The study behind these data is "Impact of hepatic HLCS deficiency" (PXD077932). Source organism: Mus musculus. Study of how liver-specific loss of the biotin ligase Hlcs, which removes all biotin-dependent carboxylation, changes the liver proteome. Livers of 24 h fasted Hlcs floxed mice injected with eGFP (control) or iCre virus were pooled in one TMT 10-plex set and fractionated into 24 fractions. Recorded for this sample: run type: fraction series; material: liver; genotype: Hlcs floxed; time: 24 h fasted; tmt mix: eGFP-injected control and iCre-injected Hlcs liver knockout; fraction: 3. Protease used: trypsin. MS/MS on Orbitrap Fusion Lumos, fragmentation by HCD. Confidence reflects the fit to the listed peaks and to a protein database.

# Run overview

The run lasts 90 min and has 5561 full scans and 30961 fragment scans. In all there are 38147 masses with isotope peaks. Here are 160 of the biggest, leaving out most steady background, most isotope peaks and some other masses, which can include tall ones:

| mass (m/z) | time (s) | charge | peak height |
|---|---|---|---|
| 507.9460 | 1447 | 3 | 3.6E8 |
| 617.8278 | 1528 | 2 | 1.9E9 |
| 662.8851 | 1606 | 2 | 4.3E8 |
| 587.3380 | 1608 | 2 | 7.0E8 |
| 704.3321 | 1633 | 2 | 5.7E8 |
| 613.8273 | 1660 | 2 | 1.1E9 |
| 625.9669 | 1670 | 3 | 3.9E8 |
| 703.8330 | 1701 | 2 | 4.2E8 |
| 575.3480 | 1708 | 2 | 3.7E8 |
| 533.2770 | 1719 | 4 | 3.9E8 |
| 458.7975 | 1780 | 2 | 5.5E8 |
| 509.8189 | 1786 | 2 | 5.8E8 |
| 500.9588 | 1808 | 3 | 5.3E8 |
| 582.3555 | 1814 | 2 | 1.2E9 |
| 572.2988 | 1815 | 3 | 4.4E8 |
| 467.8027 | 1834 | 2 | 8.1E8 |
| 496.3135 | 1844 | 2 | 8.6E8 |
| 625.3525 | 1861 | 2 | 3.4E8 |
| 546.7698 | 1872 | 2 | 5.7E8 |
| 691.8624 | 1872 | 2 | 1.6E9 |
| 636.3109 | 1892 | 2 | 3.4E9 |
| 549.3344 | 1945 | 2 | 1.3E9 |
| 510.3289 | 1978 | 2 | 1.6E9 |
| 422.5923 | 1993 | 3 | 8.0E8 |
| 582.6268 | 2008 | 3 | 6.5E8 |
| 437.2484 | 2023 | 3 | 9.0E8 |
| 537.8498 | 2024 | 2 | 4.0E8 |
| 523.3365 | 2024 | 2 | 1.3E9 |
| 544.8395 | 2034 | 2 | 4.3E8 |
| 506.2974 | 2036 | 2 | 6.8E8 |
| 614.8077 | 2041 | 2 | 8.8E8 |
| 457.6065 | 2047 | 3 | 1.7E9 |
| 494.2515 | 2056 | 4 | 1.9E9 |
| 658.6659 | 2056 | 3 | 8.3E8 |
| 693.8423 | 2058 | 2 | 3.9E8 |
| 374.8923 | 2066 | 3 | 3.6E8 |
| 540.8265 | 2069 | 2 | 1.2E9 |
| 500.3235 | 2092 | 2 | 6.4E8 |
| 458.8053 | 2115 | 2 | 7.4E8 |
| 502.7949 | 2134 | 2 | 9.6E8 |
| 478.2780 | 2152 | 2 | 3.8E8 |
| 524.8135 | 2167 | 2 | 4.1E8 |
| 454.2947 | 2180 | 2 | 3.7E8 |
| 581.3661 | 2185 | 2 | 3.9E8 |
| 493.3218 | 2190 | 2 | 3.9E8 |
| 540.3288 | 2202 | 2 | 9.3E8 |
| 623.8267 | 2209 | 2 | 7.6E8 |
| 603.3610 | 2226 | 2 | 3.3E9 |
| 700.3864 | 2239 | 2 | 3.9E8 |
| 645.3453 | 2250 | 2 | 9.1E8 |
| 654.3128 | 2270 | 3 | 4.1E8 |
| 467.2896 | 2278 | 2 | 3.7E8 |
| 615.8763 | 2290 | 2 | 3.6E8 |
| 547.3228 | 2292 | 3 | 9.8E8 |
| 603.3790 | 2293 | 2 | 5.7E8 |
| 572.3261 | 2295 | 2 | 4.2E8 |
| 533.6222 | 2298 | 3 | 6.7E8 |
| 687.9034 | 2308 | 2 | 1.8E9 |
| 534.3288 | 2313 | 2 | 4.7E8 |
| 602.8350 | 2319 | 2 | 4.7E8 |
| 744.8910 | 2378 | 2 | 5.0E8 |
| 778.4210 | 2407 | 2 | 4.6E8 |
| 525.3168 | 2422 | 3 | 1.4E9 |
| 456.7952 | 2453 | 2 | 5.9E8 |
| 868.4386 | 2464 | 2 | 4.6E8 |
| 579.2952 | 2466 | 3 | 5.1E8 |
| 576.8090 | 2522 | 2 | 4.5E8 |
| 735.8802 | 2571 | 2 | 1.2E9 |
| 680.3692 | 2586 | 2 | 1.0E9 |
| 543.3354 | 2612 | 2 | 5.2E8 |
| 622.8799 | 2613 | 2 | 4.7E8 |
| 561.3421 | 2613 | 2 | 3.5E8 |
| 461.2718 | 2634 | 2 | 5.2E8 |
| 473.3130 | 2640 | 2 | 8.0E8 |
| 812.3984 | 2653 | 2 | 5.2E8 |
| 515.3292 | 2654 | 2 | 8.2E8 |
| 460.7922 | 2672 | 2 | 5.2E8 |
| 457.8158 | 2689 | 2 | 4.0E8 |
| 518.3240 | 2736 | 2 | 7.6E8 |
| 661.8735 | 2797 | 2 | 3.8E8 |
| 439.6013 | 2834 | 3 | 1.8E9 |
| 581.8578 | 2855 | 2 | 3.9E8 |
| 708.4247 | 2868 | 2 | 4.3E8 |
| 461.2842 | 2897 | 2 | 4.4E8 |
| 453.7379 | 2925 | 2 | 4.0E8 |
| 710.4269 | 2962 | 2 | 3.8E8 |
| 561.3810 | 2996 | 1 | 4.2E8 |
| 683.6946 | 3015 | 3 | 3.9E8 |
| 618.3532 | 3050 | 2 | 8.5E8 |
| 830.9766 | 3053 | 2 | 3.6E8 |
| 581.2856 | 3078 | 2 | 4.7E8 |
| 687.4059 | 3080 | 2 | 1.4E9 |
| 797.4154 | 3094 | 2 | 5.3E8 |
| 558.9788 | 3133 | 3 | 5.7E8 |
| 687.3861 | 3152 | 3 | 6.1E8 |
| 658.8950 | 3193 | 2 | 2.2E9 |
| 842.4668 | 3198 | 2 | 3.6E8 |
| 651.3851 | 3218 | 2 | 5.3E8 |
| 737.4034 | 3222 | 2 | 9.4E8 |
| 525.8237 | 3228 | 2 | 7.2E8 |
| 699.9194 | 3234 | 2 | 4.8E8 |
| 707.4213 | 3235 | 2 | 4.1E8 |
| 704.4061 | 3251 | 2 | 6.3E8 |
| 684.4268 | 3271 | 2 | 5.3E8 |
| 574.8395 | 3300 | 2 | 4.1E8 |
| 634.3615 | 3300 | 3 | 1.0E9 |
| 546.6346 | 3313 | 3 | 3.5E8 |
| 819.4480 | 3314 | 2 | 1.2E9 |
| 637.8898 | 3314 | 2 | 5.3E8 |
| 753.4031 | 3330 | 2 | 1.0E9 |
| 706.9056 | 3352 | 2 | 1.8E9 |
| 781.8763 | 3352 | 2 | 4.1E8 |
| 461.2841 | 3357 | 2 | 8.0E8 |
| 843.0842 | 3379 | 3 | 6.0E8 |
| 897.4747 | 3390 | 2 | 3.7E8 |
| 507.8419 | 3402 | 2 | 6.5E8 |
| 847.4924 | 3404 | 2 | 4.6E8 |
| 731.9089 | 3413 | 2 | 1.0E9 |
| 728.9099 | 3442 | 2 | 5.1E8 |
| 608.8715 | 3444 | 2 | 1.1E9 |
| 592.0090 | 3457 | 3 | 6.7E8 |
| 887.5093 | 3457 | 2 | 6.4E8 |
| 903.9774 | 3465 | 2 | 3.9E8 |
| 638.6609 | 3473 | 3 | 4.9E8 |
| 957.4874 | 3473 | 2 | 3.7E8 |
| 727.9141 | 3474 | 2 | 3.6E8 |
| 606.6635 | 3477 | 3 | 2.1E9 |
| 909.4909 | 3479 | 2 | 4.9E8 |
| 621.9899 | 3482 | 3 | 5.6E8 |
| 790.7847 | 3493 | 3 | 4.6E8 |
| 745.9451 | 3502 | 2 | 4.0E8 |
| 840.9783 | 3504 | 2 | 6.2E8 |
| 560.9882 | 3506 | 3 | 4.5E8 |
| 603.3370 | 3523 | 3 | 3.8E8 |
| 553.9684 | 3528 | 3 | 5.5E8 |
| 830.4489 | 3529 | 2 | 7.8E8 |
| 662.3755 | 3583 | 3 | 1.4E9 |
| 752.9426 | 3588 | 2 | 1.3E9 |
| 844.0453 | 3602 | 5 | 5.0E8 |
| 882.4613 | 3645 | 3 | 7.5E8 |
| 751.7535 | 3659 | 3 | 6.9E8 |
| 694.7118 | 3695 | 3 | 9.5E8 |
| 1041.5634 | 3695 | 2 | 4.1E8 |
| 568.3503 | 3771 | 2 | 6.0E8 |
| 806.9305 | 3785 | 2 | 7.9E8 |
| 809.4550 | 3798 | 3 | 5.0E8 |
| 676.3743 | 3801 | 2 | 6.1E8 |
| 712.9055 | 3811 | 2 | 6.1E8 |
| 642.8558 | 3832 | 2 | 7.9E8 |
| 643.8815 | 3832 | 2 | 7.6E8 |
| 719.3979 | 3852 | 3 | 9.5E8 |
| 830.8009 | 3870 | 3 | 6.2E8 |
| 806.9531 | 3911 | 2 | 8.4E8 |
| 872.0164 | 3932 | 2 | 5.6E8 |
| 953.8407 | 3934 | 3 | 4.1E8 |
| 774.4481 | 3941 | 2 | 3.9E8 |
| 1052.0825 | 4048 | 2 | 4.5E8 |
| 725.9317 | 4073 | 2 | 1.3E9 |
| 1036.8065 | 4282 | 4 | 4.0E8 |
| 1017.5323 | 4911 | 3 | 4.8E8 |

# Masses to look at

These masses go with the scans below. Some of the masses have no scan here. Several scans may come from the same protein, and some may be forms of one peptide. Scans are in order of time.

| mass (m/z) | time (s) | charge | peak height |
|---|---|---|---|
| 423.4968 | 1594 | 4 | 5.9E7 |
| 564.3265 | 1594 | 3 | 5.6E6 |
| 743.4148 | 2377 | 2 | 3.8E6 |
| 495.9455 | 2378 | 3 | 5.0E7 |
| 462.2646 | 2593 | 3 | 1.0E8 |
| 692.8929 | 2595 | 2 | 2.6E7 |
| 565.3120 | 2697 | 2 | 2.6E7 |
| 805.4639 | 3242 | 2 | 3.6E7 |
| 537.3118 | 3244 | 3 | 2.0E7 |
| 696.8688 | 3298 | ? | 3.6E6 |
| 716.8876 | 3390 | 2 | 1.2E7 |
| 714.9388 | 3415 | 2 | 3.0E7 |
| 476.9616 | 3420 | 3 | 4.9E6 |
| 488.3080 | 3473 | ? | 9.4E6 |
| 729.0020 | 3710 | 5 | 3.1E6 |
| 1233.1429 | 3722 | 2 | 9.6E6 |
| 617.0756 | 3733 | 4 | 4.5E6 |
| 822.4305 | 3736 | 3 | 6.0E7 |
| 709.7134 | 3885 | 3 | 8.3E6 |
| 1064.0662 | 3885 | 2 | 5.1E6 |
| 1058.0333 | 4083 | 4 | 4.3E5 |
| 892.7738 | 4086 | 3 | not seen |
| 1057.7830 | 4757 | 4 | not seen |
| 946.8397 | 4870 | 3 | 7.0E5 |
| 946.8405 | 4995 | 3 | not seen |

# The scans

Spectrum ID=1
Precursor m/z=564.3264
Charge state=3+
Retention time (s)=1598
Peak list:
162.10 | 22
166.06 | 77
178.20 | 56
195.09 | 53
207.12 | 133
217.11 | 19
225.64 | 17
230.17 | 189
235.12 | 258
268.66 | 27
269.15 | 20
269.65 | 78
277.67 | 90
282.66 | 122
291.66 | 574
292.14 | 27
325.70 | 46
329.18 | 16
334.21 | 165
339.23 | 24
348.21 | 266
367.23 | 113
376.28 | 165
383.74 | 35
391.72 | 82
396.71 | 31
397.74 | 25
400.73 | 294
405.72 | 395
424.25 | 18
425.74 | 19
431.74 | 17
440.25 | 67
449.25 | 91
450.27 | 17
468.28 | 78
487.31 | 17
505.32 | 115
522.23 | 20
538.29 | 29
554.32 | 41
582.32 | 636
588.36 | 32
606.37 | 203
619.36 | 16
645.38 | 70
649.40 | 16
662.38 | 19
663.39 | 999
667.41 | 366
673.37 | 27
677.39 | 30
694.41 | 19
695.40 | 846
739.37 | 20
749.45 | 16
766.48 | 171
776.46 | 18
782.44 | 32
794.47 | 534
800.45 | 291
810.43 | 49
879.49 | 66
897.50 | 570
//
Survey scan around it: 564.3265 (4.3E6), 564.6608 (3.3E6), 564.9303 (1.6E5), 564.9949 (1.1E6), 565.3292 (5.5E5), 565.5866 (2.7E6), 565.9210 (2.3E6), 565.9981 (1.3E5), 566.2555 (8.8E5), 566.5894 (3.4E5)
Call: [+229.1629]-HTNLVPHGTEK[+229.1629] (prob. 0.99)
Fragment annotation: 195.09 = internal-HG; 207.12 = internal-PH-CO; 225.64 = b2-H2O(2+); 230.17 = tag ion; 235.12 = internal-PH; 282.66 = b3-H2O(2+); 291.66 = b3(2+); 292.14 = internal-PHG; 329.18 = internal-TNL; 339.23 = a1; 348.21 = b4(2+); 367.23 = b1; 376.28 = y1; 391.72 = y5-H2O(2+); 397.74 = b5(2+); 400.73 = y5(2+); 440.25 = y6-H2O(2+); 449.25 = y6(2+); 450.27 = b2-H2O; 468.28 = b2; 487.31 = y2-H2O; 505.32 = y2; 522.23 = internal-PHGTE; 554.32 = a3; 582.32 = b3; 588.36 = y3-H2O; 606.37 = y3; 645.38 = y4-H2O; 663.39 = y4; 667.41 = a4; 677.39 = b4-H2O; 695.40 = b4; 766.48 = a5; 776.46 = b5-H2O; 782.44 = y5-H2O; 794.47 = b5; 800.45 = y5; 879.49 = y6-H2O; 897.50 = y6

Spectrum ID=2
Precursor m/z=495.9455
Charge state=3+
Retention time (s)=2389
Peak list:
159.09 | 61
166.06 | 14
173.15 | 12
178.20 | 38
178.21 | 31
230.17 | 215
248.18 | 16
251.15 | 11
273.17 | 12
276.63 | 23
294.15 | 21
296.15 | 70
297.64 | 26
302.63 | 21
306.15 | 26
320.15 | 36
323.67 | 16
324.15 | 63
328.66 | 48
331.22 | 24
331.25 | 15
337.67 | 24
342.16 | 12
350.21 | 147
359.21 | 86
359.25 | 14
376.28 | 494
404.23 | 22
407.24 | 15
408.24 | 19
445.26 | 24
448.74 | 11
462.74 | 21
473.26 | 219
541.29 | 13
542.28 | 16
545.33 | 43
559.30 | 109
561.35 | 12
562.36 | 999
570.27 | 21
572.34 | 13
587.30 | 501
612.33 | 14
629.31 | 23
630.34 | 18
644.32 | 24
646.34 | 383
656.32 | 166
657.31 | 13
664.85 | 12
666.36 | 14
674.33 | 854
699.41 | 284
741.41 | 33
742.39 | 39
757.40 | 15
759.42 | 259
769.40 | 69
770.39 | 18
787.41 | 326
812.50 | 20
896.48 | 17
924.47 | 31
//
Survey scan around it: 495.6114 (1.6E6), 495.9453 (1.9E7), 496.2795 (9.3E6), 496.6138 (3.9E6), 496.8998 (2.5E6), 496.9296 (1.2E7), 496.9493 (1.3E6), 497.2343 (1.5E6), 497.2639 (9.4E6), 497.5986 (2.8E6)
Call: [+229.1629]-ENNSIHWK[+229.1629] (prob. 0.99)
Fragment annotation: 159.09 = Imm-W; 230.17 = tag ion; 251.15 = internal-IH; 273.17 = y2-NH3(2+); 296.15 = internal-HW-CO; 324.15 = internal-HW; 331.22 = a1; 350.21 = y3(2+); 359.21 = b1; 359.25 = y1-NH3; 376.28 = y1; 445.26 = a2; 462.74 = b6(2+); 473.26 = b2; 545.33 = y2-NH3; 559.30 = a3; 562.36 = y2; 570.27 = b3-NH3; 587.30 = b3; 646.34 = a4; 656.32 = b4-H2O; 657.31 = b4-NH3; 674.33 = b4; 699.41 = y3; 759.42 = a5; 769.40 = b5-H2O; 770.39 = b5-NH3; 787.41 = b5; 812.50 = y4; 896.48 = a6; 924.47 = b6

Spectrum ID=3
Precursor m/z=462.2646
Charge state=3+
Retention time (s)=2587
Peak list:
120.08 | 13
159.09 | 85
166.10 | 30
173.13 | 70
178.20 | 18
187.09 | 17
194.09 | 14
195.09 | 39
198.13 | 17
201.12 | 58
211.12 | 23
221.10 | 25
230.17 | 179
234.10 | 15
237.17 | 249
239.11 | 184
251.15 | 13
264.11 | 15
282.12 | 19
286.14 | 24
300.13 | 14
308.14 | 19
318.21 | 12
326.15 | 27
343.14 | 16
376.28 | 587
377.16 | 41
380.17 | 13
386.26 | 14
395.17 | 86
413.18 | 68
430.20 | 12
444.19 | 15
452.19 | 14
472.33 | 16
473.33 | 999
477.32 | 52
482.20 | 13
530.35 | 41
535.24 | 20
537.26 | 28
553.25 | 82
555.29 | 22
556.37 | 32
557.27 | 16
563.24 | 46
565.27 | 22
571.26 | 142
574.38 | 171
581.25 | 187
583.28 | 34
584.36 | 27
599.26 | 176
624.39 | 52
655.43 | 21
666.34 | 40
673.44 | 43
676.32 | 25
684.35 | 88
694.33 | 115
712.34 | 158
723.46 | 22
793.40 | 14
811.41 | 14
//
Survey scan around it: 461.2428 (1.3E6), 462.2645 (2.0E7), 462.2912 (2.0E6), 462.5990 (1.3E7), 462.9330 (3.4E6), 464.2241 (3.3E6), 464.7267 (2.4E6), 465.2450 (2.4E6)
Call: HTSSWLVTPK[+229.1629] (prob. 0.99)
Fragment annotation: 159.09 = Imm-W; 173.13 = internal-VT-CO; 201.12 = internal-VT; 211.12 = a2; 221.10 = b2-H2O; 230.17 = tag ion; 237.17 = y2(2+); 239.11 = b2; 300.13 = b5(2+); 308.14 = b3-H2O; 326.15 = b3; 376.28 = y1; 395.17 = b4-H2O; 413.18 = b4; 473.33 = y2; 556.37 = y3-H2O; 571.26 = a5; 574.38 = y3; 581.25 = b5-H2O; 599.26 = b5; 655.43 = y4-H2O; 673.44 = y4; 684.35 = a6; 694.33 = b6-H2O; 712.34 = b6; 793.40 = b7-H2O; 811.41 = b7

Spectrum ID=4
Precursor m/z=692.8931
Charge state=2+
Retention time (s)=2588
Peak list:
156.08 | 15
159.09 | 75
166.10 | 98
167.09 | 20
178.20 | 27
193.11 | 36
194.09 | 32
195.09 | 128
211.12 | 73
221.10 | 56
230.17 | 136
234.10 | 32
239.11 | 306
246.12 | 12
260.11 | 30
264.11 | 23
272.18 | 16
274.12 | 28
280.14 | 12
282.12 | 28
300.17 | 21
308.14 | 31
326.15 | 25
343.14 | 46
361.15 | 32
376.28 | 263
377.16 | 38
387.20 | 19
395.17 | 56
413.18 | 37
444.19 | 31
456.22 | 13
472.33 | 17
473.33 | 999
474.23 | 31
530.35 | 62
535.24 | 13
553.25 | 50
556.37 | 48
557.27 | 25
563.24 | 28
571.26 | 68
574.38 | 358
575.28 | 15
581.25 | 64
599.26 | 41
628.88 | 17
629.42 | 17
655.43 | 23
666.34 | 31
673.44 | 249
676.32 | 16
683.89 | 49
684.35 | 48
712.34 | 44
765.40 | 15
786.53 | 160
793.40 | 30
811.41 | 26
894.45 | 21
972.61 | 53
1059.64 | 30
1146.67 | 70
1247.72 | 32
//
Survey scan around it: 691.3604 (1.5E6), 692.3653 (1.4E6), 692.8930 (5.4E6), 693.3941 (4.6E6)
Same neutral mass as scan 3, at another charge and at about the same time. Shared peaks include scan 3's b4, b5, b6, b7, y1, y2, y3 and y4.
Call: HTSSWLVTPK[+229.1629] (prob. 0.99)
Fragment annotation: 159.09 = Imm-W; 211.12 = a2; 221.10 = b2-H2O; 230.17 = tag ion; 239.11 = b2; 246.12 = internal-SW-CO; 272.18 = internal-WL-CO; 274.12 = internal-SW; 300.17 = internal-WL; 308.14 = b3-H2O; 326.15 = b3; 343.14 = internal-SSW-H2O; 361.15 = internal-SSW; 376.28 = y1; 387.20 = internal-SWL; 395.17 = b4-H2O; 413.18 = b4; 473.33 = y2; 474.23 = internal-SSWL; 556.37 = y3-H2O; 571.26 = a5; 574.38 = y3; 581.25 = b5-H2O; 599.26 = b5; 655.43 = y4-H2O; 673.44 = y4; 683.89 = prec-H2O(2+); 684.35 = a6; 712.34 = b6; 786.53 = y5; 793.40 = b7-H2O; 811.41 = b7; 894.45 = b8-H2O; 972.61 = y6; 1059.64 = y7; 1146.67 = y8; 1247.72 = y9

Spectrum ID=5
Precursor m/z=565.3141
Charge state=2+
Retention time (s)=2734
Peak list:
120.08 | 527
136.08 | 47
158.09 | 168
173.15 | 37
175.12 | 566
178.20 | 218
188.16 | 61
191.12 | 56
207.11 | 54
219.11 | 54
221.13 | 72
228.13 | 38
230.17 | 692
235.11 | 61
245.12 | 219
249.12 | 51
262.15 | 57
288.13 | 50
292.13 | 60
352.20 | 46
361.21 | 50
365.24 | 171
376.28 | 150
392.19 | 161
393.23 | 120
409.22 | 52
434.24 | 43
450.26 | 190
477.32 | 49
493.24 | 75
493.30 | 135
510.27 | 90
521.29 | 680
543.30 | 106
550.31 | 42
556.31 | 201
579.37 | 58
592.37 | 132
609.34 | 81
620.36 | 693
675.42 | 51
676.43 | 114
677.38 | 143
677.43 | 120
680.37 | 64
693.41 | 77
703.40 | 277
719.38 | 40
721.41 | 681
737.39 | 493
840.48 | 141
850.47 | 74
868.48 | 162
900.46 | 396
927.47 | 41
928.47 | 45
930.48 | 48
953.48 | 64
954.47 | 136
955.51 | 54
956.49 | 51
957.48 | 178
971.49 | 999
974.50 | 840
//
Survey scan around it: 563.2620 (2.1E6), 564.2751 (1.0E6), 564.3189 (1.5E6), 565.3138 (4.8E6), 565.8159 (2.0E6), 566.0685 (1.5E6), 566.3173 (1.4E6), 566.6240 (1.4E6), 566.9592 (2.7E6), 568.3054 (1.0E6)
Call: [+229.1629]-YGAVTFSR (prob. 0.99)
Fragment annotation: 120.08 = Imm-F; 136.08 = Imm-Y; 158.09 = y1-NH3; 175.12 = y1; 207.11 = internal-FS-CO; 221.13 = internal-TF-CO; 228.13 = internal-GAV; 230.17 = tag ion; 235.11 = internal-FS; 245.12 = y2-NH3; 249.12 = internal-TF; 262.15 = y2; 365.24 = a1; 392.19 = y3-NH3; 393.23 = b1; 409.22 = y3; 450.26 = b2; 493.24 = y4-NH3; 493.30 = a3; 510.27 = y4; 521.29 = b3; 556.31 = prec-H2O(2+); 592.37 = a4; 609.34 = y5; 620.36 = b4; 680.37 = y6; 693.41 = a5; 703.40 = b5-H2O; 719.38 = y7-H2O; 721.41 = b5; 737.39 = y7; 840.48 = a6; 850.47 = b6-H2O; 868.48 = b6; 955.51 = b7

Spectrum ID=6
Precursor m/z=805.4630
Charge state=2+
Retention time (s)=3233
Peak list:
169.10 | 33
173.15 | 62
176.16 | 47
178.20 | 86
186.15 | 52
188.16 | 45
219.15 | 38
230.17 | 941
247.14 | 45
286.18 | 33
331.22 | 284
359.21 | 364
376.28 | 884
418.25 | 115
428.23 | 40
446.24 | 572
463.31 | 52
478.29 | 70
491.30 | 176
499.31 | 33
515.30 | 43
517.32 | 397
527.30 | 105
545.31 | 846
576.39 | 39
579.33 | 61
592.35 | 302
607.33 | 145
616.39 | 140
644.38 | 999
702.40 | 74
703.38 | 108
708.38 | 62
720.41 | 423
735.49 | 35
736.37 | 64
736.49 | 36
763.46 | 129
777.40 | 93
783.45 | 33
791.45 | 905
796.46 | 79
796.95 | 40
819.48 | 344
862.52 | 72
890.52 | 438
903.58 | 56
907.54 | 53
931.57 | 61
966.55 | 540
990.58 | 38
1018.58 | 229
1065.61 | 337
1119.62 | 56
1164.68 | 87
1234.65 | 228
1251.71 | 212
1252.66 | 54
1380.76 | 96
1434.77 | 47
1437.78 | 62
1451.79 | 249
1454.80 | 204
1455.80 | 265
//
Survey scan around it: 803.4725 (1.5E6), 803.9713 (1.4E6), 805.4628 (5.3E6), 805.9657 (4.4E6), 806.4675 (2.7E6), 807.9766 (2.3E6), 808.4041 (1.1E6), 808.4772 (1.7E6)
Call: [+229.1629]-ESVVFVQTDK[+229.1629] (prob. 0.99)
Fragment annotation: 219.15 = internal-VF-CO; 230.17 = tag ion; 247.14 = internal-VF; 286.18 = internal-SVV; 331.22 = a1; 359.21 = b1; 376.28 = y1; 418.25 = a2; 428.23 = b2-H2O; 446.24 = b2; 491.30 = y2; 517.32 = a3; 527.30 = b3-H2O; 545.31 = b3; 592.35 = y3; 616.39 = a4; 644.38 = b4; 702.40 = y4-H2O; 703.38 = y4-NH3; 720.41 = y4; 763.46 = a5; 791.45 = b5; 796.46 = prec-H2O(2+); 796.95 = prec-NH3(2+); 819.48 = y5; 862.52 = a6; 890.52 = b6; 966.55 = y6; 990.58 = a7; 1018.58 = b7; 1065.61 = y7; 1119.62 = b8; 1164.68 = y8; 1234.65 = b9; 1251.71 = y9

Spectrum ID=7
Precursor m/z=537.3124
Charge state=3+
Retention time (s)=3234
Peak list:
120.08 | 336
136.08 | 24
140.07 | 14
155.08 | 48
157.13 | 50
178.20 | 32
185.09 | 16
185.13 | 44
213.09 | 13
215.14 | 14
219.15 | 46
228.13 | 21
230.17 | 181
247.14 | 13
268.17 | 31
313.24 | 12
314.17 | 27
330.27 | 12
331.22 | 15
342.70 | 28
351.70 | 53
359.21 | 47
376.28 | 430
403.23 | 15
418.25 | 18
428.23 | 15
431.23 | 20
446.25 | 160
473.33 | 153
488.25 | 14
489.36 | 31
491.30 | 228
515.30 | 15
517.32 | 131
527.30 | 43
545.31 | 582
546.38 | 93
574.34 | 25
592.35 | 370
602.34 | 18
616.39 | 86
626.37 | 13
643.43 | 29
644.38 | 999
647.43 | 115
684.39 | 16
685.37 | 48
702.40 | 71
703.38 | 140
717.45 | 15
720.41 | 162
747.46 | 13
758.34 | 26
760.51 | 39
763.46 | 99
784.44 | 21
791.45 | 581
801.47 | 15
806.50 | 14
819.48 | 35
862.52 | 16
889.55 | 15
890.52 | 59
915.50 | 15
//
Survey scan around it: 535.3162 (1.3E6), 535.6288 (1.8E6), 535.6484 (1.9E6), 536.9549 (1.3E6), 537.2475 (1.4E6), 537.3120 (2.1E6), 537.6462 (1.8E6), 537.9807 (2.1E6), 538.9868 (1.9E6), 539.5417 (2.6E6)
Same neutral mass as scan 6, at another charge and at about the same time. The peaks in common include that scan's b4, b5, b6, y1, y2, y3, y4 and y5.
Call: [+229.1629]-ESVVFVQTDK[+229.1629] (prob. 0.99)
Fragment annotation: 120.08 = Imm-F; 219.15 = internal-VF-CO; 228.13 = internal-VQ; 230.17 = tag ion; 247.14 = internal-VF; 331.22 = a1; 351.70 = y4-H2O(2+); 359.21 = b1; 376.28 = y1; 418.25 = a2; 428.23 = b2-H2O; 446.25 = b2; 491.30 = y2; 517.32 = a3; 527.30 = b3-H2O; 545.31 = b3; 574.34 = y3-H2O; 592.35 = y3; 616.39 = a4; 644.38 = b4; 702.40 = y4-H2O; 703.38 = y4-NH3; 720.41 = y4; 763.46 = a5; 791.45 = b5; 801.47 = y5-H2O; 819.48 = y5; 862.52 = a6; 890.52 = b6

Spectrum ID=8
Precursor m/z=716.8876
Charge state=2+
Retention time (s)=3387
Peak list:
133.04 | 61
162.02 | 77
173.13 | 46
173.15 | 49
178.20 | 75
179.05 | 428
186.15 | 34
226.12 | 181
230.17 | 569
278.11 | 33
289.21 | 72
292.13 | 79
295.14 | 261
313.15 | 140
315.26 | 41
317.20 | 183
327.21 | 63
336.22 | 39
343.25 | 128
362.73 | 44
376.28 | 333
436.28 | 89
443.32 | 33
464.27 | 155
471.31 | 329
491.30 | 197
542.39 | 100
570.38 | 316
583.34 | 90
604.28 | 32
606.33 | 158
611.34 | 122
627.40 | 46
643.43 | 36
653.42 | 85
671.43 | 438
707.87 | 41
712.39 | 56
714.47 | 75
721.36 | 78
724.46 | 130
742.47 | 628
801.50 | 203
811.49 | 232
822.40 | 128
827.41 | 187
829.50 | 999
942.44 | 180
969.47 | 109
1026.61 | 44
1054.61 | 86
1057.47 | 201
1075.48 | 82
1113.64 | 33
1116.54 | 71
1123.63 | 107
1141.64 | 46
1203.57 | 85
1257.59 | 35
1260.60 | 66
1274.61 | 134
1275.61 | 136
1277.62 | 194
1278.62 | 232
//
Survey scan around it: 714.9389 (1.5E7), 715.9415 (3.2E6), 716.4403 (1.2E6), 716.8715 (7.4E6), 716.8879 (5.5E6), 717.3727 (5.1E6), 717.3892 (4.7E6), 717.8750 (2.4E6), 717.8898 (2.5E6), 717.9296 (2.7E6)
Call: [+229.1629]-LQVTASPQSLC[+57.0215] (prob. 0.99)
Fragment annotation: 133.04 = Imm-C(cam); 179.05 = y1; 226.12 = internal-PQ; 230.17 = tag ion; 292.13 = y2; 295.14 = internal-SPQ-H2O; 313.15 = internal-SPQ; 315.26 = a1; 343.25 = b1; 443.32 = a2; 471.31 = b2; 542.39 = a3; 570.38 = b3; 604.28 = y5; 643.43 = a4; 653.42 = b4-H2O; 671.43 = b4; 714.47 = a5; 724.46 = b5-H2O; 742.47 = b5; 801.50 = a6; 811.49 = b6-H2O; 829.50 = b6; 1026.61 = a8; 1054.61 = b8; 1113.64 = a9; 1123.63 = b9-H2O; 1141.64 = b9

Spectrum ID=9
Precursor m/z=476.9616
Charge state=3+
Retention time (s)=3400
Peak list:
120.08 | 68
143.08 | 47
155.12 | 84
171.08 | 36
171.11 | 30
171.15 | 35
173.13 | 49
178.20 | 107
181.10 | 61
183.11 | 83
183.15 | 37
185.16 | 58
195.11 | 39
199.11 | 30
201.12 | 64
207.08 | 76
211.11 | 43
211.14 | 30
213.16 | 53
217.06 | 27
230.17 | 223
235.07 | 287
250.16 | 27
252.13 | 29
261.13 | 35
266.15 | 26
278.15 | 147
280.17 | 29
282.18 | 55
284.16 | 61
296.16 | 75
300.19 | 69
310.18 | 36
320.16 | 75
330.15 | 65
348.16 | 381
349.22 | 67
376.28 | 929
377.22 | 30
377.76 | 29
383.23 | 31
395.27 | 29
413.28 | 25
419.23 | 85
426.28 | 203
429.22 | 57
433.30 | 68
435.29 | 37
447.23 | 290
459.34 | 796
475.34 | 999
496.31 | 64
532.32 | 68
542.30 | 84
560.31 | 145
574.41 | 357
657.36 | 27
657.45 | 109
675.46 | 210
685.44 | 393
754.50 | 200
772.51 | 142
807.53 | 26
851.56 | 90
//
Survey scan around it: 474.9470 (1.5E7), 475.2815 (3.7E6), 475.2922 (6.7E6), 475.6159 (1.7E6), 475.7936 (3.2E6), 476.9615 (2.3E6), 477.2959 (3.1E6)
Call: M[+15.9949]SLVLPPTVVK[+229.1629] (prob. 0.99)
Fragment annotation: 171.08 = b2-CH4SO; 171.11 = internal-PT-CO; 173.13 = internal-SL-CO; 181.10 = internal-PT-H2O; 183.11 = internal-SL-H2O; 183.15 = internal-LP-CO; 185.16 = internal-LV-CO; 195.11 = internal-PP; 199.11 = internal-PT; 201.12 = internal-SL; 207.08 = a2; 211.14 = internal-LP; 213.16 = internal-LV; 217.06 = b2-H2O; 230.17 = tag ion; 235.07 = b2; 278.15 = internal-PPT-H2O; 282.18 = internal-SLV-H2O; 284.16 = b3-CH4SO; 296.16 = internal-PPT; 300.19 = internal-SLV; 320.16 = a3; 330.15 = b3-H2O; 348.16 = b3; 376.28 = y1; 377.76 = y5-H2O(2+); 383.23 = b4-CH4SO; 413.28 = internal-SLVL; 419.23 = a4; 426.28 = y6-H2O(2+); 429.22 = b4-H2O; 435.29 = y6(2+); 447.23 = b4; 475.34 = y2; 496.31 = b5-CH4SO; 532.32 = a5; 542.30 = b5-H2O; 560.31 = b5; 574.41 = y3; 657.36 = b6; 657.45 = y4-H2O; 675.46 = y4; 754.50 = y5-H2O; 772.51 = y5; 851.56 = y6-H2O

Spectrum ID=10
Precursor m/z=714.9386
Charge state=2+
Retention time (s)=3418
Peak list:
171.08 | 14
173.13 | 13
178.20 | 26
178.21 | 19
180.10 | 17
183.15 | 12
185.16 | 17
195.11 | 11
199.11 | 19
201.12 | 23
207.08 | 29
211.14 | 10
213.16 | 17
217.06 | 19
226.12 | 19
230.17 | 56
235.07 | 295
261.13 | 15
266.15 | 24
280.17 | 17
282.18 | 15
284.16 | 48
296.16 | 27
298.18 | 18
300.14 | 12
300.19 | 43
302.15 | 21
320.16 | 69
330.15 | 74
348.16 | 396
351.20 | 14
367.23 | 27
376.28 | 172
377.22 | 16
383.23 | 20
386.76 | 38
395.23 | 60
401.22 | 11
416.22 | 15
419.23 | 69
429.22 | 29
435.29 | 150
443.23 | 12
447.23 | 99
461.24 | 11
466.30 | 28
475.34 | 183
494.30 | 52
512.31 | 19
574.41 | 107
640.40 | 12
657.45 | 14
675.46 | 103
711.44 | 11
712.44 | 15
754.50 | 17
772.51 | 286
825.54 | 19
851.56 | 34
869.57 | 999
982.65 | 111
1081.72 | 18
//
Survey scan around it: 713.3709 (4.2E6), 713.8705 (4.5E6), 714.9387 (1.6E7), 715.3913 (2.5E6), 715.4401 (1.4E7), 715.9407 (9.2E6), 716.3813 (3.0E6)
The same neutral mass as scan 9, at another charge and at about the same time. Recurring here: scan 9's b3, b4, y1, y2, y3, y4, y5 and y6(2+).
Call: M[+15.9949]SLVLPPTVVK[+229.1629] (prob. 0.99)
Fragment annotation: 171.08 = b2-CH4SO; 173.13 = internal-SL-CO; 183.15 = internal-LP-CO; 185.16 = internal-LV-CO; 195.11 = internal-PP; 199.11 = internal-PT; 201.12 = internal-SL; 207.08 = a2; 211.14 = internal-LP; 213.16 = internal-LV; 217.06 = b2-H2O; 230.17 = tag ion; 235.07 = b2; 280.17 = internal-PTV-H2O; 282.18 = internal-SLV-H2O; 284.16 = b3-CH4SO; 296.16 = internal-PPT; 298.18 = internal-PTV; 300.19 = internal-SLV; 320.16 = a3; 330.15 = b3-H2O; 348.16 = b3; 376.28 = y1; 383.23 = b4-CH4SO; 386.76 = y5(2+); 395.23 = internal-PPTV; 419.23 = a4; 429.22 = b4-H2O; 435.29 = y6(2+); 447.23 = b4; 475.34 = y2; 494.30 = internal-PPTVV; 574.41 = y3; 657.45 = y4-H2O; 675.46 = y4; 754.50 = y5-H2O; 772.51 = y5; 851.56 = y6-H2O; 869.57 = y6; 982.65 = y7; 1081.72 = y8

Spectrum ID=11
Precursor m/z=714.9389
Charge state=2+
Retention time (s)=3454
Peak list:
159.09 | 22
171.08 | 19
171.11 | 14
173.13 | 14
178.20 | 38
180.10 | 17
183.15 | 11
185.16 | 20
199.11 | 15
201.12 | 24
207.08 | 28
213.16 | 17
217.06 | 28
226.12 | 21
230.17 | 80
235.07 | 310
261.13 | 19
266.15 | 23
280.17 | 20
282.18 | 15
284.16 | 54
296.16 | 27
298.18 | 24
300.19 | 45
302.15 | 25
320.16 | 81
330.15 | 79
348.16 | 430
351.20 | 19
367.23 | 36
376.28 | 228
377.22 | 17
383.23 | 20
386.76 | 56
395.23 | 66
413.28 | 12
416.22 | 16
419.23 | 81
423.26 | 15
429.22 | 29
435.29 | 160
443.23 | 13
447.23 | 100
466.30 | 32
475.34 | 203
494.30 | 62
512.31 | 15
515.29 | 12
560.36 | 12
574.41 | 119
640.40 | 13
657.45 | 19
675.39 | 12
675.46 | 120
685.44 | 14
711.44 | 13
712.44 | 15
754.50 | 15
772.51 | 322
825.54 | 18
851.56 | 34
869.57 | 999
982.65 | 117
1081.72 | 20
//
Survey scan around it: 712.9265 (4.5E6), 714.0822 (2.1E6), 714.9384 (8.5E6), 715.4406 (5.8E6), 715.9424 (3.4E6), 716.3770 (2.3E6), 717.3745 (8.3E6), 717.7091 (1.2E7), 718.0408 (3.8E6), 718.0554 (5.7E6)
Same neutral mass as scan 9, at another charge. Shared peaks include scan 9's b3, b4, y1, y2, y3, y4, y5 and y6(2+).
Call: M[+15.9949]SLVLPPTVVK[+229.1629] (prob. 0.99)
Fragment annotation: 171.08 = b2-CH4SO; 171.11 = internal-PT-CO; 173.13 = internal-SL-CO; 185.16 = internal-LV-CO; 199.11 = internal-PT; 201.12 = internal-SL; 207.08 = a2; 213.16 = internal-LV; 217.06 = b2-H2O; 230.17 = tag ion; 235.07 = b2; 280.17 = internal-PTV-H2O; 282.18 = internal-SLV-H2O; 284.16 = b3-CH4SO; 296.16 = internal-PPT; 298.18 = internal-PTV; 300.19 = internal-SLV; 320.16 = a3; 330.15 = b3-H2O; 348.16 = b3; 376.28 = y1; 383.23 = b4-CH4SO; 386.76 = y5(2+); 395.23 = internal-PPTV; 413.28 = internal-SLVL; 419.23 = a4; 429.22 = b4-H2O; 435.29 = y6(2+); 447.23 = b4; 475.34 = y2; 494.30 = internal-PPTVV; 574.41 = y3; 657.45 = y4-H2O; 675.46 = y4; 754.50 = y5-H2O; 772.51 = y5; 851.56 = y6-H2O; 869.57 = y6; 982.65 = y7; 1081.72 = y8

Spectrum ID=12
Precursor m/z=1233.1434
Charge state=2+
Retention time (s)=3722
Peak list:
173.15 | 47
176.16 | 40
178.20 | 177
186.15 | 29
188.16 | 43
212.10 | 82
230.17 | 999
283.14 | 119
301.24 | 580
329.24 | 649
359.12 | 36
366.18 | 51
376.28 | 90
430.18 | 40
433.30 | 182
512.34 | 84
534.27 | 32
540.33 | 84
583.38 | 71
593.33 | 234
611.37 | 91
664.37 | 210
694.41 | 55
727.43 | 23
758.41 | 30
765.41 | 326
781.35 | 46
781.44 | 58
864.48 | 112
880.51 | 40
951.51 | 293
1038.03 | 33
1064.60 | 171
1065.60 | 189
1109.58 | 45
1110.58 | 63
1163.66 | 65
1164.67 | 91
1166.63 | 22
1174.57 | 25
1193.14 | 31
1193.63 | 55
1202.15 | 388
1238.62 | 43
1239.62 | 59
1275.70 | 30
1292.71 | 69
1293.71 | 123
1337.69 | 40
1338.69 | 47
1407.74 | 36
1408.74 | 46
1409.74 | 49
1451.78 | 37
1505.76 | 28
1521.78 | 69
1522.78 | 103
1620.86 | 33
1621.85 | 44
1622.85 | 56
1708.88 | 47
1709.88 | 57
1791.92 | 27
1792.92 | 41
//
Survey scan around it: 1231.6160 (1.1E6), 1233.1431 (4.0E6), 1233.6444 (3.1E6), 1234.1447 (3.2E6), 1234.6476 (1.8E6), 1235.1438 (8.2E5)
Call: [+229.1629]-VPNAM[+15.9949]SVNDEVLSVTAC[+57.0215]GK[+229.1629] (prob. 0.99)
Fragment annotation: 212.10 = internal-PN; 230.17 = tag ion; 283.14 = internal-PNA; 301.24 = a1; 329.24 = b1; 359.12 = internal-NDE; 376.28 = y1; 430.18 = internal-PNAM[+15.9949]; 433.30 = y2; 512.34 = a3; 540.33 = b3; 583.38 = a4; 593.33 = y3; 611.37 = b4; 664.37 = y4; 694.41 = b5-CH4SO; 758.41 = b5; 765.41 = y5; 781.44 = b6-CH4SO; 864.48 = y6; 880.51 = b7-CH4SO; 951.51 = y7; 1064.60 = y8; 1065.60 = y8+i; 1109.58 = b9-CH4SO; 1163.66 = y9; 1164.67 = y9+i; 1238.62 = b10-CH4SO; 1239.62 = b10-CH4SO+i; 1292.71 = y10; 1337.69 = b11-CH4SO; 1338.69 = b11-CH4SO+i; 1407.74 = y11; 1408.74 = y11+i; 1409.74 = y11+2i; 1521.78 = y12; 1522.78 = y12+i; 1620.86 = y13

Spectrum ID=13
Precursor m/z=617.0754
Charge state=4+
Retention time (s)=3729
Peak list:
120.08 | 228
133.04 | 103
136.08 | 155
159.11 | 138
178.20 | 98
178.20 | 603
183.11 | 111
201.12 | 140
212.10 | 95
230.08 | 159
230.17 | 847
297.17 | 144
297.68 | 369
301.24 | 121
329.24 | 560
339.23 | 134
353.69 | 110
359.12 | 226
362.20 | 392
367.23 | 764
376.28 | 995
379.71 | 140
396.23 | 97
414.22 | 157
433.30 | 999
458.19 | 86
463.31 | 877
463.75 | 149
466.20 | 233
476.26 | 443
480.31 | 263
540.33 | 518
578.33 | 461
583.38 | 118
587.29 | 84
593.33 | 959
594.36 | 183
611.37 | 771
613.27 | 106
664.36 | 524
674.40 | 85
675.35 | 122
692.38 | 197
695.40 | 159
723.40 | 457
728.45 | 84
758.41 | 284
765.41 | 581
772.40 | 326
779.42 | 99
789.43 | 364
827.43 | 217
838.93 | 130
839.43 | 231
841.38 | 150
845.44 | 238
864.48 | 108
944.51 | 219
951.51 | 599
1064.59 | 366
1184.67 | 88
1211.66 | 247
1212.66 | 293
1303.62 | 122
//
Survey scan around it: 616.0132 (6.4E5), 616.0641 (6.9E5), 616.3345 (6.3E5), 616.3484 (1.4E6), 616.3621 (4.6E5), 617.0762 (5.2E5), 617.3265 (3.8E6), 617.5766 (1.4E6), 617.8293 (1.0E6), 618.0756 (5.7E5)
The same neutral mass as scan 12, in a different charge state and at about the same time. Recurring here: that scan's y1, y2, y3, y4, y5, y6, y7 and y8.
Call: [+229.1629]-VPNAM[+15.9949]SVNDEVLSVTAC[+57.0215]GK[+229.1629] (prob. 0.99)
Fragment annotation: 133.04 = Imm-C(cam); 183.11 = internal-LS-H2O; 201.12 = internal-LS; 212.10 = internal-PN; 230.08 = internal-ND; 230.17 = tag ion; 297.17 = y3(2+); 301.24 = a1; 329.24 = b1; 359.12 = internal-NDE; 376.28 = y1; 433.30 = y2; 458.19 = internal-VNDE; 476.26 = y7(2+); 540.33 = b3; 583.38 = a4; 593.33 = y3; 611.37 = b4; 664.36 = y4; 758.41 = b5; 765.41 = y5; 827.43 = b6-H2O; 845.44 = b6; 864.48 = y6; 944.51 = b7; 951.51 = y7; 1064.59 = y8

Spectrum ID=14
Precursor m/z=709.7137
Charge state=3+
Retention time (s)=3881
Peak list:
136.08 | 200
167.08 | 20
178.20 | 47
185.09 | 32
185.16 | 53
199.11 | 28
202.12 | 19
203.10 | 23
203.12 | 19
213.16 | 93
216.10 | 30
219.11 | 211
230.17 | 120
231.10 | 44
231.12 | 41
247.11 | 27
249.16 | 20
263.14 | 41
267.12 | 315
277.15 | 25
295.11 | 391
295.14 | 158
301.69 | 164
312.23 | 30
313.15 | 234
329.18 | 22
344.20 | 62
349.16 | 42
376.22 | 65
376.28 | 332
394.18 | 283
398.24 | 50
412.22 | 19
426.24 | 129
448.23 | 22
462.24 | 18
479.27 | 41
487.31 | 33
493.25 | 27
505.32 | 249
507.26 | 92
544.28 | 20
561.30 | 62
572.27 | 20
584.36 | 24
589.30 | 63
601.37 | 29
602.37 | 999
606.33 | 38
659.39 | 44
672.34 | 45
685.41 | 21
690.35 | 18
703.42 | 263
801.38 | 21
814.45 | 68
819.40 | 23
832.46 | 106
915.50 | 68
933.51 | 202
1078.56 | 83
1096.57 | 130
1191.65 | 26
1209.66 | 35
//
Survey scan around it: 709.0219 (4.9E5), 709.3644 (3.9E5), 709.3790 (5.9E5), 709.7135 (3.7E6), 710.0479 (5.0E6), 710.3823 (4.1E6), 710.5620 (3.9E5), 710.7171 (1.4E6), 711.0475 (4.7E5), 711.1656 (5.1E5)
Call: YMVLVPSQLYTETPEK[+229.1629] (prob. 0.99)
Fragment annotation: 136.08 = Imm-Y; 167.08 = internal-PS-H2O; 185.09 = internal-PS; 185.16 = internal-VL-CO; 199.11 = internal-TP; 203.10 = internal-TE-CO; 203.12 = internal-MV-CO; 213.16 = internal-VL; 216.10 = internal-SQ; 230.17 = tag ion; 231.10 = internal-TE; 231.12 = internal-MV; 249.16 = internal-LY-CO; 267.12 = a2; 277.15 = internal-LY; 295.11 = b2; 295.14 = internal-PSQ-H2O; 301.69 = y3(2+); 312.23 = internal-VLV; 313.15 = internal-PSQ; 329.18 = internal-SQL; 344.20 = internal-MVL; 376.28 = y1; 394.18 = b3; 412.22 = internal-VPSQ; 426.24 = internal-PSQL; 479.27 = a4; 487.31 = y2-H2O; 505.32 = y2; 507.26 = b4; 584.36 = y3-H2O; 589.30 = internal-PSQLY; 602.37 = y3; 606.33 = b5; 685.41 = y4-H2O; 690.35 = internal-PSQLYT; 703.42 = y4; 814.45 = y5-H2O; 832.46 = y5; 915.50 = y6-H2O; 933.51 = y6; 1078.56 = y7-H2O; 1096.57 = y7; 1191.65 = y8-H2O; 1209.66 = y8

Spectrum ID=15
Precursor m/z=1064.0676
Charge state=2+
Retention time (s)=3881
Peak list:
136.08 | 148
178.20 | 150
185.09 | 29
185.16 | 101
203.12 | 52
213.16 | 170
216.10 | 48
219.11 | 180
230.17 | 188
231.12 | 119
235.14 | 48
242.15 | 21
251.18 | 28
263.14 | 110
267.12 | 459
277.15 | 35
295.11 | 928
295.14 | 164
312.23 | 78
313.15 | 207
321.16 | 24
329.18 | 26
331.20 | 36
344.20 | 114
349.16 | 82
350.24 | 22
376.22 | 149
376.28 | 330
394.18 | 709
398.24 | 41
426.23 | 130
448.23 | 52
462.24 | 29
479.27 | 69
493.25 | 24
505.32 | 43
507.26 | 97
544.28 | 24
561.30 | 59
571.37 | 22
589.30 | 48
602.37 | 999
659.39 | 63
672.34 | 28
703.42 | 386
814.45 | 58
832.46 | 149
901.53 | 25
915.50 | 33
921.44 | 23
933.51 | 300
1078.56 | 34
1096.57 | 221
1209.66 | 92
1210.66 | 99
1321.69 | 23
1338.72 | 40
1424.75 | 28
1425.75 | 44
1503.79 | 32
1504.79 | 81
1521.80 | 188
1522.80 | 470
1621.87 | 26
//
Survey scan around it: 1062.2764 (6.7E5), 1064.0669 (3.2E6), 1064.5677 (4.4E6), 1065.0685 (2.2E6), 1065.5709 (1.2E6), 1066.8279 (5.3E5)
The same neutral mass as scan 14, at another charge and at about the same time. Recurring here: that scan's y1, y2, y3, y4, y5, y6, y7 and y8.
Call: YMVLVPSQLYTETPEK[+229.1629] (prob. 0.99)
Fragment annotation: 136.08 = Imm-Y; 185.09 = internal-PS; 185.16 = internal-VL-CO; 203.12 = internal-MV-CO; 213.16 = internal-VL; 216.10 = internal-SQ; 230.17 = tag ion; 231.12 = internal-MV; 242.15 = internal-QL; 267.12 = a2; 277.15 = internal-LY; 295.11 = b2; 295.14 = internal-PSQ-H2O; 312.23 = internal-VLV; 313.15 = internal-PSQ; 329.18 = internal-SQL; 344.20 = internal-MVL; 376.28 = y1; 394.18 = b3; 426.23 = internal-PSQL; 479.27 = a4; 505.32 = y2; 507.26 = b4; 589.30 = internal-PSQLY; 602.37 = y3; 703.42 = y4; 814.45 = y5-H2O; 832.46 = y5; 915.50 = y6-H2O; 933.51 = y6; 1078.56 = y7-H2O; 1096.57 = y7; 1209.66 = y8; 1210.66 = y8+i; 1424.75 = y10; 1425.75 = y10+i; 1503.79 = y11-H2O; 1521.80 = y11

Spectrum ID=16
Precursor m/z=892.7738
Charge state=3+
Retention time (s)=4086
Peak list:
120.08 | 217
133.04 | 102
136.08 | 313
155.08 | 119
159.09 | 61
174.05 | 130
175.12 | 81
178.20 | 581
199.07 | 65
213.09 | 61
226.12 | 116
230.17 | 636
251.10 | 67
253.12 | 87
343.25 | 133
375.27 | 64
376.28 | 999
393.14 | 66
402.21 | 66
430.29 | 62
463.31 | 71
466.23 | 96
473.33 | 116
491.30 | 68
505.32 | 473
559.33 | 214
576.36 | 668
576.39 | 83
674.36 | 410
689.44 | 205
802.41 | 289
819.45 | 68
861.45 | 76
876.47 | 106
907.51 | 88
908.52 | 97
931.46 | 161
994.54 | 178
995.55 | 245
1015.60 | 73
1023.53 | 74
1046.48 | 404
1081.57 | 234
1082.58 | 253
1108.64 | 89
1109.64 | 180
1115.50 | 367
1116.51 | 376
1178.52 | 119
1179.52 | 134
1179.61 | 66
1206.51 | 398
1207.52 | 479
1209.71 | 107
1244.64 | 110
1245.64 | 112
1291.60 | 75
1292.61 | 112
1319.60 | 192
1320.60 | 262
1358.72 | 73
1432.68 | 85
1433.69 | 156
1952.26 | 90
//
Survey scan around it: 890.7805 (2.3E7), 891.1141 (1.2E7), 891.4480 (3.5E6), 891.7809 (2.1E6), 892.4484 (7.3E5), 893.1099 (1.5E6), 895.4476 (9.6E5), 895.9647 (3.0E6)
Call: [+229.1629]-LSEDQEDC[+57.0215]ILYSSW[+31.9898]LAEK[+229.1629] (prob. 0.90)
Fragment annotation: 133.04 = Imm-C(cam); 136.08 = Imm-Y; 159.09 = Imm-W; 230.17 = tag ion; 251.10 = internal-YS; 343.25 = b1; 376.28 = y1; 393.14 = internal-SSW[+31.9898]; 430.29 = b2; 505.32 = y2; 559.33 = b3; 576.36 = y3; 674.36 = b4; 689.44 = y4; 802.41 = b5; 907.51 = y5; 908.52 = y5+i; 931.46 = b6; 994.54 = y6; 1046.48 = b7; 1081.57 = y7; 1082.58 = y7+i; 1115.50 = y16-NH3(2+); 1178.52 = a8; 1179.52 = a8+i; 1206.51 = b8; 1207.52 = b8+i; 1244.64 = y8; 1245.64 = y8+i; 1291.60 = a9; 1292.61 = a9+i; 1319.60 = b9; 1320.60 = b9+i; 1432.68 = b10

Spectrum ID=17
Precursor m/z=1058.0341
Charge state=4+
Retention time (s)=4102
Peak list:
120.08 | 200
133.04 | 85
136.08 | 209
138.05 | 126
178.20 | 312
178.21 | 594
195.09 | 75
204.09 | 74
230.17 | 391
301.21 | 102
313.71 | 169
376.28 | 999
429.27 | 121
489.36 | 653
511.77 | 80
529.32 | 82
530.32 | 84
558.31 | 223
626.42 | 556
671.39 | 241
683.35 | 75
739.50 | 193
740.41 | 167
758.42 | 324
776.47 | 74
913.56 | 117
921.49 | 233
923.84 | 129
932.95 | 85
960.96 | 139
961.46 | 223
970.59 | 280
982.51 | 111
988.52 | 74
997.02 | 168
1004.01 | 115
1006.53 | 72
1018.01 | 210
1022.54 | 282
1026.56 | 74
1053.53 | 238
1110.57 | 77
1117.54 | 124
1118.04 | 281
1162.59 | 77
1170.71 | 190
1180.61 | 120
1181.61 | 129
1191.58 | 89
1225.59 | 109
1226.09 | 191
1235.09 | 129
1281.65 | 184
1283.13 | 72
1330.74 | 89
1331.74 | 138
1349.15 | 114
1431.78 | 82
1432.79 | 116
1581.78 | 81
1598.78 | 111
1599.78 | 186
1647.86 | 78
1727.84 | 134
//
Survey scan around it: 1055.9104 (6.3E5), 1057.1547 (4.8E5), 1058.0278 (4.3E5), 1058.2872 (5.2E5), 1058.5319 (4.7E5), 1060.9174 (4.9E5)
Call: [+229.1629]-AQELSYTSATTTDQHGLAEFSIDTTC[+57.0215]ISGSSLHIK[+229.1629] picked at isotope +1 (prob. 0.60); else [+229.1629]-AQELSYTSATTTDQ[+0.9840]HGLAEFSIDTTC[+57.0215]ISGSSLHIK[+229.1629] (prob. 0.25)
The extra dalton could be deamidation or an isotope peak.
Fragment annotation (best match): 120.08 = Imm-F; 133.04 = Imm-C(cam); 136.08 = Imm-Y; 195.09 = internal-HG; 230.17 = tag ion; 301.21 = b1; 313.71 = y3(2+); 376.28 = y1; 429.27 = b2; 489.36 = y2; 529.32 = y8(2+); 530.32 = a3; 558.31 = b3; 626.42 = y3; 671.39 = b4; 739.50 = y4; 740.41 = b5-H2O; 758.42 = b5; 913.56 = y6; 921.49 = b6; 960.96 = b16(2+); 961.46 = b16(2+)+i; 970.59 = y7; 1022.54 = b7; 1053.53 = prec-NH3(4+); 1117.54 = b19(2+); 1118.04 = b19(2+)+i; 1162.59 = b9-H2O; 1170.71 = y9; 1180.61 = b9; 1181.61 = b9+i; 1225.59 = b21-H2O(2+); 1226.09 = b21-NH3(2+); 1281.65 = b10; 1330.74 = y10; 1331.74 = y10+i; 1431.78 = y11; 1432.79 = y11+i; 1598.78 = b13; 1599.78 = b13+i; 1647.86 = y13

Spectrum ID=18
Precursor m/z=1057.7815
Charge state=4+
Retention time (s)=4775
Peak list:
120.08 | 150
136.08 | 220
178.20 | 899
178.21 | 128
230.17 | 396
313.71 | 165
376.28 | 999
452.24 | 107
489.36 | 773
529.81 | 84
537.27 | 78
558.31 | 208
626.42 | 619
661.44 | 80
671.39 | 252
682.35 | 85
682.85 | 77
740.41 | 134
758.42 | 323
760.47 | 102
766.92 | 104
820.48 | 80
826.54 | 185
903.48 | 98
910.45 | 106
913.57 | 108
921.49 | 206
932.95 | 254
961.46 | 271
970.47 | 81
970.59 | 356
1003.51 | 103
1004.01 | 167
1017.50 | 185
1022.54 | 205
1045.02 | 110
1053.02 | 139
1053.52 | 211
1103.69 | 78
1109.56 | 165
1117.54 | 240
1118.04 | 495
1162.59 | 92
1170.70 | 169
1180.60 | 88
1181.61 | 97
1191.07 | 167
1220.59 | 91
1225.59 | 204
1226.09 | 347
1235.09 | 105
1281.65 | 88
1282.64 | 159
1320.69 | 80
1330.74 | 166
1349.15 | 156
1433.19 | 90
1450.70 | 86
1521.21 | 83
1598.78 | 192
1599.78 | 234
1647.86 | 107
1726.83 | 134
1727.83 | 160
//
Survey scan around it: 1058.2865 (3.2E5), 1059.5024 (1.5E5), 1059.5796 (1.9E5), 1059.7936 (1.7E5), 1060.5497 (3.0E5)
Call: [+229.1629]-AQELSYTSATTTDQHGLAEFSIDTTC[+57.0215]ISGSSLHIK[+229.1629] (prob. 0.99)
Fragment annotation: 120.08 = Imm-F; 136.08 = Imm-Y; 230.17 = tag ion; 313.71 = y3(2+); 376.28 = y1; 489.36 = y2; 558.31 = b3; 626.42 = y3; 671.39 = b4; 740.41 = b5-H2O; 758.42 = b5; 766.92 = y12(2+); 826.54 = y5; 903.48 = b6-H2O; 913.57 = y6; 921.49 = b6; 970.59 = y7; 1017.50 = b17(2+); 1022.54 = b7; 1053.02 = b18(2+); 1053.52 = prec-NH3(4+); 1109.56 = b8; 1117.54 = b19(2+); 1118.04 = b19(2+)+i; 1162.59 = b9-H2O; 1170.70 = y9; 1180.60 = b9; 1181.61 = b9+i; 1191.07 = b20(2+); 1225.59 = b21-H2O(2+); 1226.09 = b21-NH3(2+); 1281.65 = b10; 1330.74 = y10; 1598.78 = b13; 1599.78 = b13+i; 1647.86 = y13; 1726.83 = b14; 1727.83 = b14+i

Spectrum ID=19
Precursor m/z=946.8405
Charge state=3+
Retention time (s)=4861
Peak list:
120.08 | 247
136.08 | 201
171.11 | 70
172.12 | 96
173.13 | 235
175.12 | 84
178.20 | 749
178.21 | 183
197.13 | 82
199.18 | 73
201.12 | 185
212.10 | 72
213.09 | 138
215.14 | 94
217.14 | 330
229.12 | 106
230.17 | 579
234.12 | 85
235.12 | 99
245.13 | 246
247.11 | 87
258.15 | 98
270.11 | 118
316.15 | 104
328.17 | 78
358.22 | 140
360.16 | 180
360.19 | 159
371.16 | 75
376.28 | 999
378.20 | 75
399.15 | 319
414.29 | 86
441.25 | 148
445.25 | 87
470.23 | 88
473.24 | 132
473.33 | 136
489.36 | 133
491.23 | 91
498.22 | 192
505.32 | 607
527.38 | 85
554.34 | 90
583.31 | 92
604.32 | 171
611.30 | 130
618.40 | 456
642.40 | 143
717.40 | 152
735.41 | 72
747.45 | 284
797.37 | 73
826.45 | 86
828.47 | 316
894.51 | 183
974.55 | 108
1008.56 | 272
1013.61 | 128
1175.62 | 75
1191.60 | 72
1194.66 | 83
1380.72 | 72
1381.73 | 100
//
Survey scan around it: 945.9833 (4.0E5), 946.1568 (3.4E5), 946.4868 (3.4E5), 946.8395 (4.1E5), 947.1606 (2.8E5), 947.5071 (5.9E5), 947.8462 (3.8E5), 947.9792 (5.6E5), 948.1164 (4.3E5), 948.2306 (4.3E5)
Call: MLIYTILPDGEVIADSVNFEIEK[+229.1629] (prob. 0.99)
Fragment annotation: 120.08 = Imm-F; 136.08 = Imm-Y; 217.14 = a2; 230.17 = tag ion; 245.13 = b2; 270.11 = internal-PDG; 358.22 = b3; 360.19 = internal-IYT-H2O; 376.28 = y1; 378.20 = internal-IYT; 399.15 = internal-PDGE; 498.22 = internal-PDGEV; 505.32 = y2; 604.32 = b5-H2O; 611.30 = internal-PDGEVI; 618.40 = y3; 717.40 = b6-H2O; 735.41 = b6; 747.45 = y4; 894.51 = y5; 1008.56 = y6; 1194.66 = y8; 1380.72 = y10; 1381.73 = y10+i

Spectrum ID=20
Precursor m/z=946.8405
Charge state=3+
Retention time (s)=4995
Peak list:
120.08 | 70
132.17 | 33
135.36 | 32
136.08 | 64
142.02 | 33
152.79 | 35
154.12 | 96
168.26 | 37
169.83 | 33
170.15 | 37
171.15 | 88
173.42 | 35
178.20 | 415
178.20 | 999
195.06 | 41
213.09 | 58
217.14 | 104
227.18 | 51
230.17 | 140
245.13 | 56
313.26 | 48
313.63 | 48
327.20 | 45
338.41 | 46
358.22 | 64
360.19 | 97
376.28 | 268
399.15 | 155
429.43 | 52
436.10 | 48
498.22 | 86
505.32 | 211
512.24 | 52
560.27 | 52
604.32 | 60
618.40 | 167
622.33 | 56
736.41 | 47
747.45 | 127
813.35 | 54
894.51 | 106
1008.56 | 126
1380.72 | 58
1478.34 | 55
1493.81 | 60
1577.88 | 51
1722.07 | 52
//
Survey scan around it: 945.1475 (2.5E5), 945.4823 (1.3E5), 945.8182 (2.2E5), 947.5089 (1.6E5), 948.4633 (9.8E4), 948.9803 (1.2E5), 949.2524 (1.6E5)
The same precursor as scan 19, but 2 min later. Recurring here: scan 19's b3, y1, y2, y3, y4, y5, y6 and y10.
Call: MLIYTILPDGEVIADSVNFEIEK[+229.1629] (prob. 0.99)
Fragment annotation: 120.08 = Imm-F; 136.08 = Imm-Y; 217.14 = a2; 230.17 = tag ion; 245.13 = b2; 358.22 = b3; 376.28 = y1; 399.15 = internal-PDGE; 498.22 = internal-PDGEV; 505.32 = y2; 604.32 = b5-H2O; 618.40 = y3; 622.33 = b5; 747.45 = y4; 894.51 = y5; 1008.56 = y6; 1380.72 = y10; 1493.81 = y11

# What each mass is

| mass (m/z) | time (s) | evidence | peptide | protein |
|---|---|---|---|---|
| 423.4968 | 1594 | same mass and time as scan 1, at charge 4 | [+229.1629]-HTNLVPHGTEK[+229.1629] | Mug1 |
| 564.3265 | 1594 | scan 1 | [+229.1629]-HTNLVPHGTEK[+229.1629] | Mug1 |
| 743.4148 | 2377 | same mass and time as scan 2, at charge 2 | [+229.1629]-ENNSIHWK[+229.1629] | Mug1 |
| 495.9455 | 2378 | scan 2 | [+229.1629]-ENNSIHWK[+229.1629] | Mug1 |
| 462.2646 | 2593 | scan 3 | HTSSWLVTPK[+229.1629] | Mug1 (or a close relative) |
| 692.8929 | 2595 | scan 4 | HTSSWLVTPK[+229.1629] | Mug1 (or a close relative) |
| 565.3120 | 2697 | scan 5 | [+229.1629]-YGAVTFSR | Mug1 (or a close relative) |
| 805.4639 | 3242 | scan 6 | [+229.1629]-ESVVFVQTDK[+229.1629] | Mug1 (or a close relative) |
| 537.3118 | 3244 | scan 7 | [+229.1629]-ESVVFVQTDK[+229.1629] | Mug1 (or a close relative) |
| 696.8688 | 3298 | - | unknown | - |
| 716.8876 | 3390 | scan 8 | [+229.1629]-LQVTASPQSLC[+57.0215] | Mug1 (or a close relative) |
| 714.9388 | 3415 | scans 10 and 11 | M[+15.9949]SLVLPPTVVK[+229.1629] | Mug1 (or a close relative) |
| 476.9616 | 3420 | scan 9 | M[+15.9949]SLVLPPTVVK[+229.1629] | Mug1 (or a close relative) |
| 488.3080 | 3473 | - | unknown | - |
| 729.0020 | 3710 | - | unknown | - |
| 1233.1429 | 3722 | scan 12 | [+229.1629]-VPNAM[+15.9949]SVNDEVLSVTAC[+57.0215]GK[+229.1629] | Mug1 |
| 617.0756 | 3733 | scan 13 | [+229.1629]-VPNAM[+15.9949]SVNDEVLSVTAC[+57.0215]GK[+229.1629] | Mug1 |
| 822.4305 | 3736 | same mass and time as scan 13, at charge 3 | [+229.1629]-VPNAM[+15.9949]SVNDEVLSVTAC[+57.0215]GK[+229.1629] | Mug1 |
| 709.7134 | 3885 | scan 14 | YMVLVPSQLYTETPEK[+229.1629] | Mug1 (or a close relative) |
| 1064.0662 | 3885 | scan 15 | YMVLVPSQLYTETPEK[+229.1629] | Mug1 (or a close relative) |
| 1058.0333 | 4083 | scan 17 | [+229.1629]-AQELSYTSATTTDQHGLAEFSIDTTC[+57.0215]ISGSSLHIK[+229.1629] picked at isotope +1 (uncertain) | Mug1 |
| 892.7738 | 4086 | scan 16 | [+229.1629]-LSEDQEDC[+57.0215]ILYSSW[+31.9898]LAEK[+229.1629] | Mug1 |
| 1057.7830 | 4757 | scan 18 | [+229.1629]-AQELSYTSATTTDQHGLAEFSIDTTC[+57.0215]ISGSSLHIK[+229.1629] | Mug1 |
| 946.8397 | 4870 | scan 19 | MLIYTILPDGEVIADSVNFEIEK[+229.1629] | Mug1 (or a close relative) |
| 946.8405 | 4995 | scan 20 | MLIYTILPDGEVIADSVNFEIEK[+229.1629] | Mug1 (or a close relative) |

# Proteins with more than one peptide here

- Scans 1, 2, 3, 4, 5, 6, 7, 8, 9, 10, 11, 12, 13, 14, 15, 16, 17, 18, 19 and 20: 12 peptides of Murinoglobulin-1 (Mug1, P28665). These scans cover residues 31-46, 126-135, 235-253, 378-412, 532-554, 577-587, 627-655, 856-865, 933-943, 1179-1186 and 1266-1273 of its 1476 residues. 7 of the peptides could also come from a close relative.